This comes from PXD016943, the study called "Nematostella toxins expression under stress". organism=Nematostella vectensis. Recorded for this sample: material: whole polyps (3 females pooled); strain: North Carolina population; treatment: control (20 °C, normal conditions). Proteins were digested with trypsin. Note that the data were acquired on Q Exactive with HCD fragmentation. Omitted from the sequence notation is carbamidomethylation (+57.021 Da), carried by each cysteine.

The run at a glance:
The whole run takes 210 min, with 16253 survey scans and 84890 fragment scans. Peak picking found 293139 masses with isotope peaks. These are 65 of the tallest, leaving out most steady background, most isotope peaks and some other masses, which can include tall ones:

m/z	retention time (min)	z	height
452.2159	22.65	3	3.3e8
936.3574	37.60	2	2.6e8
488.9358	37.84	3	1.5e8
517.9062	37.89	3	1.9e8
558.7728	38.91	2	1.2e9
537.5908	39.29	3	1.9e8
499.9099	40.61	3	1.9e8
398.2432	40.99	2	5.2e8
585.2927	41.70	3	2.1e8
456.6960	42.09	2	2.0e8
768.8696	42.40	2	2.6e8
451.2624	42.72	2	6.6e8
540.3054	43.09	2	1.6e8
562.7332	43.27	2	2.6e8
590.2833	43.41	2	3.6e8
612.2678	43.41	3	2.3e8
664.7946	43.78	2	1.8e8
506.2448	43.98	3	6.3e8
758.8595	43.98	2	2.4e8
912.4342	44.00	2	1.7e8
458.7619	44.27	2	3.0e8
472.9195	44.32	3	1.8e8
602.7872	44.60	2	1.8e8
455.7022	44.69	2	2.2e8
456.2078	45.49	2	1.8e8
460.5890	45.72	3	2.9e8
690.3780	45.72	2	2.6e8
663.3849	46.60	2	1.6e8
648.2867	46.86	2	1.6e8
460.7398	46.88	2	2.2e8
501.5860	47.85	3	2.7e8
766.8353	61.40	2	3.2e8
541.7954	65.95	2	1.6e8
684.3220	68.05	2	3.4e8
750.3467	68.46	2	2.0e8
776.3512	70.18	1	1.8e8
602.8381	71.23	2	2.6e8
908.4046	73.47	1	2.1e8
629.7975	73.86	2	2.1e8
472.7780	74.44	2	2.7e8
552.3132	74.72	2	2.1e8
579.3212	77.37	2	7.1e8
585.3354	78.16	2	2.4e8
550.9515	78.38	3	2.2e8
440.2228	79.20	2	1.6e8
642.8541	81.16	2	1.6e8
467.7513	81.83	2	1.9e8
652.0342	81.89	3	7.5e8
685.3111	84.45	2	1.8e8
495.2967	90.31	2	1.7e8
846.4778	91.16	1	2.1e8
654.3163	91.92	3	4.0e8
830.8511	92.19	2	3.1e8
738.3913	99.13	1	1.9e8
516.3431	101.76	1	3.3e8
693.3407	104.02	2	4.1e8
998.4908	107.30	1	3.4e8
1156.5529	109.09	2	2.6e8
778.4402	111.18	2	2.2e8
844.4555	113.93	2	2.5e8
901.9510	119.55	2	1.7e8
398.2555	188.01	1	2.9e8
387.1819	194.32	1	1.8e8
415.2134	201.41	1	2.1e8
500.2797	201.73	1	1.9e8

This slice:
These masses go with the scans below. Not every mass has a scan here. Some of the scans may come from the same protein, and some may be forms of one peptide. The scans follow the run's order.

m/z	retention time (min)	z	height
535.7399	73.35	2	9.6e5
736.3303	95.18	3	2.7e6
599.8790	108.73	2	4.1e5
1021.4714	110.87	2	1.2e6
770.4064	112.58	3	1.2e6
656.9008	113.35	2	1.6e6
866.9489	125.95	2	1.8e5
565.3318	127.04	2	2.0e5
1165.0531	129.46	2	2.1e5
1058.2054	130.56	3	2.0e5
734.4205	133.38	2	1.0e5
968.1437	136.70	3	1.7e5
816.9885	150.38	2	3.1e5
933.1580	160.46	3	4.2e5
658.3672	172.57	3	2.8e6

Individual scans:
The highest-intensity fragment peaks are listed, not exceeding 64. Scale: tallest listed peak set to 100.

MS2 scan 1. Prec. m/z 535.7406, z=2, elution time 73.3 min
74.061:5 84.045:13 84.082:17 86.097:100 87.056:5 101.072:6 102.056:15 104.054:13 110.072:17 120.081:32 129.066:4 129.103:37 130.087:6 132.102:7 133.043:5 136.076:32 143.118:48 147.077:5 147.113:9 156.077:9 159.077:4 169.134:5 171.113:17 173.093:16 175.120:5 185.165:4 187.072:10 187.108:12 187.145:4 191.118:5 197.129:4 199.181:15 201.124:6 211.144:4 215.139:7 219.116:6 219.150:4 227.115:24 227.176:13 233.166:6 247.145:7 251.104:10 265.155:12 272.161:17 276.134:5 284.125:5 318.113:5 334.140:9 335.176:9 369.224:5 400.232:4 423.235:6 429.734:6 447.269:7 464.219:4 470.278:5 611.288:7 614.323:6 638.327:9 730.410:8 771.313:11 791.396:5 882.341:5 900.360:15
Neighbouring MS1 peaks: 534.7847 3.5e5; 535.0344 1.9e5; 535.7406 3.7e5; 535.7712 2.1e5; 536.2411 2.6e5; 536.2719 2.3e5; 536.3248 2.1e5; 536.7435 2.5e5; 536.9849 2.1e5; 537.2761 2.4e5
Explained peaks:
  147.113 y1 +K
  335.176 y3 +GM
  464.219 y4 +E
  611.288 y5 +F
  771.313 y6 +C
  900.360 y7 +E
  171.113 b2 +GL
  129.103 y1-H2O
  130.087 y1-NH3
  143.118 a2
  272.161 a3
  318.113 int. EGM
  334.140 int. FEG
  84.045 E-H2O immonium
  84.082 K-NH3 immonium
  86.097 L/I immonium
  102.056 E immonium
  104.054 M immonium
  120.081 F immonium
  133.043 C(cam) immonium
Possible identities:
- GLECFEGMK (confidence 0.95)

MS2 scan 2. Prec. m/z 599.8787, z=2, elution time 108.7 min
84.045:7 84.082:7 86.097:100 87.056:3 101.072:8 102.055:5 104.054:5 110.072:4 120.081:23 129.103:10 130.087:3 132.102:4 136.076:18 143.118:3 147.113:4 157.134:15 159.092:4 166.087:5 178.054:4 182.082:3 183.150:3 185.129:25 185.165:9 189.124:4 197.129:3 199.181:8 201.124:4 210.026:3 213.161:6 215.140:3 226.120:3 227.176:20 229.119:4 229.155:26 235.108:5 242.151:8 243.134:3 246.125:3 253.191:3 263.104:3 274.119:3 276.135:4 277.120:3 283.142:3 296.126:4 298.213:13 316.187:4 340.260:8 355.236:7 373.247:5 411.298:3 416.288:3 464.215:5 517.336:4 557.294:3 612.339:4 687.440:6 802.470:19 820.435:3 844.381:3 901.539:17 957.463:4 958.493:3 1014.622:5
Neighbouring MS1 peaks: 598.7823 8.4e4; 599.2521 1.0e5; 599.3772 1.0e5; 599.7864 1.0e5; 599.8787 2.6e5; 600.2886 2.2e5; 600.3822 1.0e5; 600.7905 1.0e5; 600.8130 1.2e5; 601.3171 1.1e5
Explained peaks:
  147.113 y1 +K
  416.288 y4 +GIV
  517.336 y5 +T
  687.440 y7 +AV
  802.470 y8 +D
  901.539 y9 +V
  1014.622 y10 +I
  185.129 b2 +AL
  298.213 b3 +I
  129.103 y1-H2O
  130.087 y1-NH3
  229.155 y2-NH3
  157.134 a2
  185.165 int. IV-CO
  199.181 int. LI-CO
  201.124 int. VT
  213.161 int. IV
  227.176 int. LI
  84.082 K-NH3 immonium
  86.097 L/I immonium
Possible identities:
- ALIVDAVTGIVK (confidence 0.99)

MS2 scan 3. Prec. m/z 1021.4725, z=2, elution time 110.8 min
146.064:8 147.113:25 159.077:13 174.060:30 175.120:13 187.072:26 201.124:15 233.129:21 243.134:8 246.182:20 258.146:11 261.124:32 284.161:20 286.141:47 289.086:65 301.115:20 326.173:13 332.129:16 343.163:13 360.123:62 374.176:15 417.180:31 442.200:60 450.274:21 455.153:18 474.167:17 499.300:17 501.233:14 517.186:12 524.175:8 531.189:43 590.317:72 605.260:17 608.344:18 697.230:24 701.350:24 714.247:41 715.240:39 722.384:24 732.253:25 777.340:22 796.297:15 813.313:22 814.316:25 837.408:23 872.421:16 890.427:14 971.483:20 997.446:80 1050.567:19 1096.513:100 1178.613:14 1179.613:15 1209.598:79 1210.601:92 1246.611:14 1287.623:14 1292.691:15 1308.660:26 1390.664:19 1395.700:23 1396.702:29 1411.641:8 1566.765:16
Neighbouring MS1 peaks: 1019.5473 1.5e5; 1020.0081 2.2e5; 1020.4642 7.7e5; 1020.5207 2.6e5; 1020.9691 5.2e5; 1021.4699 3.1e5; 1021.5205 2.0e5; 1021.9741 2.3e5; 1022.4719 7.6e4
Explained peaks:
  175.120 y1 +R
  499.300 y4 +PIN
  1246.611 y11
  1390.664 y13 +GS
  374.176 b3 +MLE
Possible identities:
- MLEMFGSGTACVVCPINR (confidence 0.90)

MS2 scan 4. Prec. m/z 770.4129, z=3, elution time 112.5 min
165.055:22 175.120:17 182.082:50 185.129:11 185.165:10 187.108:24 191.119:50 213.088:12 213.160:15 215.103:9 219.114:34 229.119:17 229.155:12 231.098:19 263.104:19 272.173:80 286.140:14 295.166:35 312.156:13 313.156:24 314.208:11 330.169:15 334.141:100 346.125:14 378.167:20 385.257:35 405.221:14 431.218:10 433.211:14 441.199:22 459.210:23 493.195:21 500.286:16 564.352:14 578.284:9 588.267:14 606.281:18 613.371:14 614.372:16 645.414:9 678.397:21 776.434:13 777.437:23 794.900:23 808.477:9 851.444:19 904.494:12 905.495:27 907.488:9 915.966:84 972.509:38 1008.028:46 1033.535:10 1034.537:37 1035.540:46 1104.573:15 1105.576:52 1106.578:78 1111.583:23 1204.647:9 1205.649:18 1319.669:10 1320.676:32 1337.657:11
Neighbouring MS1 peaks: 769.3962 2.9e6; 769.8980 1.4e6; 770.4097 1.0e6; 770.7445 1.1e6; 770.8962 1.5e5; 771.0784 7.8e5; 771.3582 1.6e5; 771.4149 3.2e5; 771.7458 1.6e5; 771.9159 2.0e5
Explained peaks:
  182.082 y1 +Y
  295.166 y2 +L
  213.160 b2 +LV
  314.208 b3 +T
  564.352 b5 +IH
  678.397 b6 +N
  794.900 b14++
  851.444 b15++ +L
  915.966 b16++ +E
  972.509 b17++ +L
  1008.028 b18++ +A
  185.165 a2
  286.140 int. GDL
Possible identities:
- LVTIHNPICRPDGDLELALY (confidence 0.99)

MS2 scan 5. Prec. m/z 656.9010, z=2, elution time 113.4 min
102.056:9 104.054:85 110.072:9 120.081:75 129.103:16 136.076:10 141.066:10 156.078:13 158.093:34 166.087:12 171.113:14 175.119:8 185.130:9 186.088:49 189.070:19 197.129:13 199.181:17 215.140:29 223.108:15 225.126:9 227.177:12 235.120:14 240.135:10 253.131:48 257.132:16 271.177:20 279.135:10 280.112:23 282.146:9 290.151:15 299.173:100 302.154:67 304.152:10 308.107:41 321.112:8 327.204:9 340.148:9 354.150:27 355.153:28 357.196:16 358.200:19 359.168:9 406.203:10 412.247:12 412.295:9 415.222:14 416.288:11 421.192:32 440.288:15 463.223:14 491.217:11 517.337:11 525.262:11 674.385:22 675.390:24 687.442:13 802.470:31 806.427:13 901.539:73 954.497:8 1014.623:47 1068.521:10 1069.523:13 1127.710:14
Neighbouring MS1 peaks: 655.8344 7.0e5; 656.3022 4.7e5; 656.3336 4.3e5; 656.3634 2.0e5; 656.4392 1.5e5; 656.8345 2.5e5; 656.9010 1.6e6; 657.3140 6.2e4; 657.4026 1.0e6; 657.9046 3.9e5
Against scan 2, this peptide measures about 114.04 Da heavier. Recurring here: scan 2's y4, y5, y7, y8, y9 and y10. Shifted by that mass: that scan's b2 to 299.173 (b3 here).
Explained peaks:
  416.288 y4
  517.337 y5 +T
  687.442 y7 +AV
  802.470 y8 +D
  901.539 y9 +V
  1014.623 y10 +I
  1127.710 y11 +L
  186.088 b2 +NA
  299.173 b3 +L
  129.103 y1-H2O
  282.146 b3-NH3
  158.093 a2
  271.177 a3
Possible identities:
- NALIVDAVTGIVK (confidence 0.99)

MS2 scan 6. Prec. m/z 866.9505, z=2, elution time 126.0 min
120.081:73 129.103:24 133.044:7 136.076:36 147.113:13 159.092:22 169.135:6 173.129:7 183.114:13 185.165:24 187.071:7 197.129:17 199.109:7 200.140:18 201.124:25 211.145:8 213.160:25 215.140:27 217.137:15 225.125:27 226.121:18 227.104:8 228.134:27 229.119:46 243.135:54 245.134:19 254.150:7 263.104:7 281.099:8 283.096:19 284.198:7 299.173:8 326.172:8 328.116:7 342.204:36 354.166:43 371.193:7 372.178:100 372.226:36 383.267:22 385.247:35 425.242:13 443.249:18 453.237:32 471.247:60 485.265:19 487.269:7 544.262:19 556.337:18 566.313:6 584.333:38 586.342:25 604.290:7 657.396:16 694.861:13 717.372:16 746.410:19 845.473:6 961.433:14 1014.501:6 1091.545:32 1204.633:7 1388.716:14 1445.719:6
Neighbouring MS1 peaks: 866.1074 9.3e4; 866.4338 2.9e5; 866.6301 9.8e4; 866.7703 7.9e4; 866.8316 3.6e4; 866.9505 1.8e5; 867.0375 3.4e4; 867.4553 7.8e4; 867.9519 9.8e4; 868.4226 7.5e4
Explained peaks:
  746.410 y6
  845.473 y7 +V
  1091.545 y9 +DM
  1204.633 y10 +L
  1388.716 y12 +PS
  694.861 y12++
  1445.719 y13 +G
Possible identities:
- SSLGPSLDMVSLIEER (confidence 0.85)

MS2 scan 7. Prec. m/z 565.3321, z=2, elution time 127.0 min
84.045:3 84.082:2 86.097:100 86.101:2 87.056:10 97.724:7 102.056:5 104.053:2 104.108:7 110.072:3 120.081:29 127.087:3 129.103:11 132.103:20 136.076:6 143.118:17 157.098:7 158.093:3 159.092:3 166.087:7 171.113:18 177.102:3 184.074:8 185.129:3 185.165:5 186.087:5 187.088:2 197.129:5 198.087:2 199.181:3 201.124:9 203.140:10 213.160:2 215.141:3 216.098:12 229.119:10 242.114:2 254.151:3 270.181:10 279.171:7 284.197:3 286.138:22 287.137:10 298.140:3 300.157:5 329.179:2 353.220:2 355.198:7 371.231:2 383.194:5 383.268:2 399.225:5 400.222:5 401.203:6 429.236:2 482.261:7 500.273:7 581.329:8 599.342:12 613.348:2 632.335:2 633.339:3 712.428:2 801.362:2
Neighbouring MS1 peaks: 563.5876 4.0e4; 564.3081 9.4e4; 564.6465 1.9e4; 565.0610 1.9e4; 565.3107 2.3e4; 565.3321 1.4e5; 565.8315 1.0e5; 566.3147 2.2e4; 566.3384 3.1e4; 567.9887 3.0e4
Explained peaks:
  132.103 y1 +L
  203.140 y2 +A
  171.113 b2 +VA
  284.197 b3 +L
  399.225 b4 +D
  500.273 b5 +T
  599.342 b6 +V
  712.428 b7 +I
  185.129 y2-H2O
  300.157 y3-NH3
  400.222 y4-H2O
  401.203 y4-NH3
  482.261 b5-H2O
  581.329 b6-H2O
  143.118 a2
  371.231 a4
  158.093 int. NA-CO
  185.165 int. VI-CO
  186.087 int. NA
  197.129 int. IT-H2O
  198.087 int. TN-H2O
  201.124 int. TV
  213.160 int. VI
  215.141 int. IT
  216.098 int. TN
  229.119 int. LD
  287.137 int. TNA
  429.236 int. LDTV
  86.097 L/I immonium
  87.056 N immonium
Possible identities:
- VALDTVITNAL (confidence 0.99)

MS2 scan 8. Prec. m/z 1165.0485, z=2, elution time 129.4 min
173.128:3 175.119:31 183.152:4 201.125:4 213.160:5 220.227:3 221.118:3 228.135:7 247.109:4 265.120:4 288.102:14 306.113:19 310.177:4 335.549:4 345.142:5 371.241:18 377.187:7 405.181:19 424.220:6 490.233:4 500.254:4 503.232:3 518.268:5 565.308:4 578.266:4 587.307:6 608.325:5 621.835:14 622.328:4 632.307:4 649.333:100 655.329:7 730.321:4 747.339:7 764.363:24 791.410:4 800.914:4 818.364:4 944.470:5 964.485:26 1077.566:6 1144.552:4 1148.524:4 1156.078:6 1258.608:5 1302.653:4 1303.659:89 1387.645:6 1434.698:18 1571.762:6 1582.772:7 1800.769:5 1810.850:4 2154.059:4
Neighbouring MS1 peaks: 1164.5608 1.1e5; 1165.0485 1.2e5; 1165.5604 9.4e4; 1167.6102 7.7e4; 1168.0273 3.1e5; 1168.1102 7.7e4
Explained peaks:
  310.177 y2 +YK
  424.220 y3 +N
  649.333 y5 +PQ
  764.363 y6 +D
  964.485 y8 +TV
  1077.566 y9 +I
  1303.659 y11 +PE
  1434.698 y12 +M
  1810.850 y15 +NDF
  2154.059 y18 +MVL
  306.113 b3 +SSM
  405.181 b4 +V
  518.268 b5 +L
  632.307 b6 +N
  747.339 b7 +D
  288.102 b3-H2O
  500.254 b5-H2O
  730.321 b7-NH3
  377.187 a4
  173.128 int. TV-CO
  201.125 int. TV
  213.160 int. VL
  228.135 int. LN
  490.233 int. LNDF
  655.329 int. PEITVD
Possible identities:
- SSMVLNDFMPEITVDPQNYK isolated at M+1 (confidence 0.85)

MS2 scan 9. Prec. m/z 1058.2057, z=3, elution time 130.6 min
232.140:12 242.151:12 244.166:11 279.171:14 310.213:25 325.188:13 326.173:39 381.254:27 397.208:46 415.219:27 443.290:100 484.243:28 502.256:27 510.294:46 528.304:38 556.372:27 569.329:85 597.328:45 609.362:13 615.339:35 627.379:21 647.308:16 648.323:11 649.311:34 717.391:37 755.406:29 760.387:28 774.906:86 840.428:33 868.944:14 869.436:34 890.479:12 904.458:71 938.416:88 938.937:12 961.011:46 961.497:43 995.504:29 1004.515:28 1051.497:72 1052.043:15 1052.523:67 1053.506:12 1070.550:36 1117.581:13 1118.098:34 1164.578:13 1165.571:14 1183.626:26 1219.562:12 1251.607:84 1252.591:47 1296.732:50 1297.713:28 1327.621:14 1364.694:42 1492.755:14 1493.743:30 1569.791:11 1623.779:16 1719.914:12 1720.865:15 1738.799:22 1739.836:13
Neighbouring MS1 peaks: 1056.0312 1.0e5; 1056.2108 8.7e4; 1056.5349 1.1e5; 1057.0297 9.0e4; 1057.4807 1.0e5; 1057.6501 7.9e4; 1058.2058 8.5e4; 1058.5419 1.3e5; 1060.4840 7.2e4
Explained peaks:
  232.140 y2 +GR
  649.311 y6
  938.416 y9 +SSD
  1051.497 y10 +I
  1164.578 y11 +I
  1251.607 y12 +S
  1364.694 y13 +I
  1492.755 y15 +GA
  1623.779 y16 +M
  1738.799 y17 +D
  1070.550 b10
  1183.626 b11 +I
  1296.732 b12 +L
  717.391 b13++ +H
  774.906 b14++ +D
  840.428 b15++ +M
  868.944 b16++ +G
  904.458 b17++ +A
  961.011 b18++ +I
  1004.515 b19++ +S
  1117.581 b21++ +II
  1052.523 b10-H2O
  1053.506 b10-NH3
  995.504 b19-H2O++
  1052.043 b20-H2O++
  242.151 int. GAI
  415.219 int. AETI
  1165.571 y11 13C
Possible identities:
- IRAETIAAEDILHDMGAISIISSDSQAMGR isolated at M+1 (confidence 0.90)

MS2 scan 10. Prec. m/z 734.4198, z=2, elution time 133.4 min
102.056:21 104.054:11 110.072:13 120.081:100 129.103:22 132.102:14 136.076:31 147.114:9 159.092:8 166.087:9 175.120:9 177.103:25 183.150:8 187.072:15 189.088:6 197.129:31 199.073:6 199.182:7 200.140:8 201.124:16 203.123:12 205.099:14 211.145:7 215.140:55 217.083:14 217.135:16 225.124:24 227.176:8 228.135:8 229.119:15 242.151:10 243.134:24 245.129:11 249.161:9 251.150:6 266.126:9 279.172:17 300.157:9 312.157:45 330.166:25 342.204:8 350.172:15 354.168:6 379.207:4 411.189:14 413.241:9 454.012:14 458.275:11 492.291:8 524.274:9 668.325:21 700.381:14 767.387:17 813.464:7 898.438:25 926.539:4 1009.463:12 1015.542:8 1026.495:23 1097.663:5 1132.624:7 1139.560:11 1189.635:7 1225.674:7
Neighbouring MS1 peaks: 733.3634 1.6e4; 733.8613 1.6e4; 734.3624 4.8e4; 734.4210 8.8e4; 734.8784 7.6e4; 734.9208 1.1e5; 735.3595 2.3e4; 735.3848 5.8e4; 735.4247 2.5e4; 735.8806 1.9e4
Explained peaks:
  132.102 y1 +L
  279.172 y2 +F
  700.381 y6
  813.464 y7 +I
  926.539 y8 +L
  1225.674 y11 +EGL
  243.134 b2 +EL
  1132.624 b10
  1189.635 b11 +G
  225.124 b2-H2O
  354.168 b3-H2O
  411.189 b4-H2O
  524.274 b5-H2O
  1015.542 b9-H2O
  102.056 a1
  215.140 a2
  300.157 int. LEG
  379.207 int. IHQ
  413.241 int. LEGL
  492.291 int. LIHQ
  110.072 H immonium
  120.081 F immonium
Possible identities:
- ELEGLLIHQVGFL (confidence 0.99)

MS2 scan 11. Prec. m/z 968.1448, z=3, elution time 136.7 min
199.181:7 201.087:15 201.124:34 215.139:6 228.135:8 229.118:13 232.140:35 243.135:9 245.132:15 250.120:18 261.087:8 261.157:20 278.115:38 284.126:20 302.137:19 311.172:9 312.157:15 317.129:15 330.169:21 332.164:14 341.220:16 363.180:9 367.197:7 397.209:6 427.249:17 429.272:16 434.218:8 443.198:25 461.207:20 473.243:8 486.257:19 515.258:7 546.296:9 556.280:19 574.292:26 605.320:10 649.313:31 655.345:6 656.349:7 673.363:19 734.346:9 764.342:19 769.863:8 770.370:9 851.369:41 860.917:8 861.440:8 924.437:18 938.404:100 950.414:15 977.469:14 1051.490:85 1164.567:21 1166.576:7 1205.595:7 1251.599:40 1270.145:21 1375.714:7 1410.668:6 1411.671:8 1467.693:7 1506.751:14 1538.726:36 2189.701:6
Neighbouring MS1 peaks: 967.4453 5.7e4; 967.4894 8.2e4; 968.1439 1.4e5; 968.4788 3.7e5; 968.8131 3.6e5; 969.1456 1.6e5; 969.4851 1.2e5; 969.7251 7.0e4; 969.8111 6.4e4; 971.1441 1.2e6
Explained peaks:
  232.140 y2 +GR
  363.180 y3 +M
  434.218 y4 +A
  649.313 y6 +SQ
  764.342 y7 +D
  851.369 y8 +S
  938.404 y9 +S
  1051.490 y10 +I
  1251.599 y12 +SI
  201.087 b2 +AE
  302.137 b3 +T
  486.257 b5 +IA
  1410.668 b13
  1467.693 b14 +G
  734.346 b14++
  1538.726 b15 +A
  769.863 b15++
  284.126 b3-H2O
  397.209 b4-H2O
  860.917 b17-H2O++
  201.124 int. IS
  215.139 int. TI
  229.118 int. DI
  770.370 b15++ 13C
  1411.671 b13 13C
Possible identities:
- AETIAAEDILHDMGAISIISSDSQAMGR (confidence 0.99)

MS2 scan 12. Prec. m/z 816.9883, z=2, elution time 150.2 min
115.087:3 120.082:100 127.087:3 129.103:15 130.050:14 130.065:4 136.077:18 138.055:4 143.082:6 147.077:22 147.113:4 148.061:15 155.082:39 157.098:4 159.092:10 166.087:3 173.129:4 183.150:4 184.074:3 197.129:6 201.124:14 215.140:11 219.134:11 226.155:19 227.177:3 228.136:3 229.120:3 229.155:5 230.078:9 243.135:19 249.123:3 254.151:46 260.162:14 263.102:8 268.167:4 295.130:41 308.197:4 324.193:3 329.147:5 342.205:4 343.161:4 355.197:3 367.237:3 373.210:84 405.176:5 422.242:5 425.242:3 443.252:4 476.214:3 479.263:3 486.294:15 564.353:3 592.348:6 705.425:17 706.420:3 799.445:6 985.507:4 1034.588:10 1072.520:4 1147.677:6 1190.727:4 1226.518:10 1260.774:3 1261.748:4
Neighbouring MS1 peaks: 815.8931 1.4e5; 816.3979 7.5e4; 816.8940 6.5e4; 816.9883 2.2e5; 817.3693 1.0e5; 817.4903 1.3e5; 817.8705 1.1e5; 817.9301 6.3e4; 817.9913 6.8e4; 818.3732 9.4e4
Explained peaks:
  219.134 y2 +VT
  373.210 y4 +PG
  486.294 y5 +L
  1190.727 y12
  243.135 b2 +EL
  342.205 b3 +V
  443.252 b4 +T
  1034.588 b10
  1147.677 b11 +I
  1260.774 b12 +L
  201.124 y2-H2O
  355.197 y4-H2O
  324.193 b3-H2O
  425.242 b4-H2O
  215.140 a2
  254.151 int. PGV
  268.167 int. LPG
  308.197 int. PPL
  367.237 int. LPGV
  422.242 int. PPLN
  479.263 int. PPLNG
  592.348 int. PPLNGL
Possible identities:
- ELVTPPLNGLILPGVT (confidence 0.90)

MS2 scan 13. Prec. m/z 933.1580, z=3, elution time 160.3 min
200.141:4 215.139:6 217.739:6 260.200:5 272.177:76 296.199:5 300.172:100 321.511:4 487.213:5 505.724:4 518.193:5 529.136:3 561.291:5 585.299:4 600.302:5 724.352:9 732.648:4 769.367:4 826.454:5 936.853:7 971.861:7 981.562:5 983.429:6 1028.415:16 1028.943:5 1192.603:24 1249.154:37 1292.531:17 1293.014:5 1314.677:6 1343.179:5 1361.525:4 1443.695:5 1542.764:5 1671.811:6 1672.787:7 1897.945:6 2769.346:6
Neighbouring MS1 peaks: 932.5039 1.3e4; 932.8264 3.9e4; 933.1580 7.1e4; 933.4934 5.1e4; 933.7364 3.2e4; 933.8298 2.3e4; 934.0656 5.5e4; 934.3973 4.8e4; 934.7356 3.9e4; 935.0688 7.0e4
Explained peaks:
  260.200 y2 +LK
  561.291 y5 +GDE
  724.352 y6 +Y
  1314.677 y11
  1443.695 y12 +E
  1542.764 y13 +V
  1671.811 y14 +E
  1897.945 y16 +LI
  1192.603 y21++
  1249.154 y22++ +L
  300.172 b2 +LW
  585.299 b5 +LGD
  769.367 b7-NH3
  272.177 a2
Possible identities:
- LWLGDSNLLIEVEKDFTVYGDELK isolated at M+1 (confidence 0.90)

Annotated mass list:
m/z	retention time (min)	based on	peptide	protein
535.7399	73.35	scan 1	GLECFEGMK	v1g246094
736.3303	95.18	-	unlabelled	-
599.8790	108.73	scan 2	ALIVDAVTGIVK	Urease (A7RYZ6)
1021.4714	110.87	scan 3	MLEMFGSGTACVVCPINR	v1g246094
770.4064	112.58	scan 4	LVTIHNPICRPDGDLELALY	Urease (A7RYZ6)
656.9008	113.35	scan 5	NALIVDAVTGIVK	Urease (A7RYZ6)
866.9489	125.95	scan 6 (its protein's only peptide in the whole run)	SSLGPSLDMVSLIEER	Rubisco LSMT substrate-binding domain-containing protein (A7SND2) (rests on one peptide)
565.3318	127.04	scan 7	VALDTVITNAL	Urease (A7RYZ6)
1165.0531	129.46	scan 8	SSMVLNDFMPEITVDPQNYK isolated at M+1	Urease (A7RYZ6)
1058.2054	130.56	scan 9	IRAETIAAEDILHDMGAISIISSDSQAMGR isolated at M+1	Urease (A7RYZ6)
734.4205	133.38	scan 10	ELEGLLIHQVGFL	Urease (A7RYZ6)
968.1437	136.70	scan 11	AETIAAEDILHDMGAISIISSDSQAMGR	Urease (A7RYZ6)
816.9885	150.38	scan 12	ELVTPPLNGLILPGVT	v1g246094
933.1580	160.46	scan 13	LWLGDSNLLIEVEKDFTVYGDELK isolated at M+1	Urease (A7RYZ6)
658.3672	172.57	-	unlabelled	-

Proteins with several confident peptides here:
- Scans 1, 3 and 12: 3 peptides of Branched-chain-amino-acid aminotransferase (v1g246094, A7SLW1). These scans cover residues 109-117, 293-308 and 343-360 of its 405 residues.
- Scans 2, 4, 5, 7, 8, 9, 10, 11 and 13: 9 peptides of Urease (NEMVEDRAFT_v1g98292, A7RYZ6). These scans cover residues 7-19, 92-111, 295-318, 339-359, 610-639 and 796-815 of its 847 residues.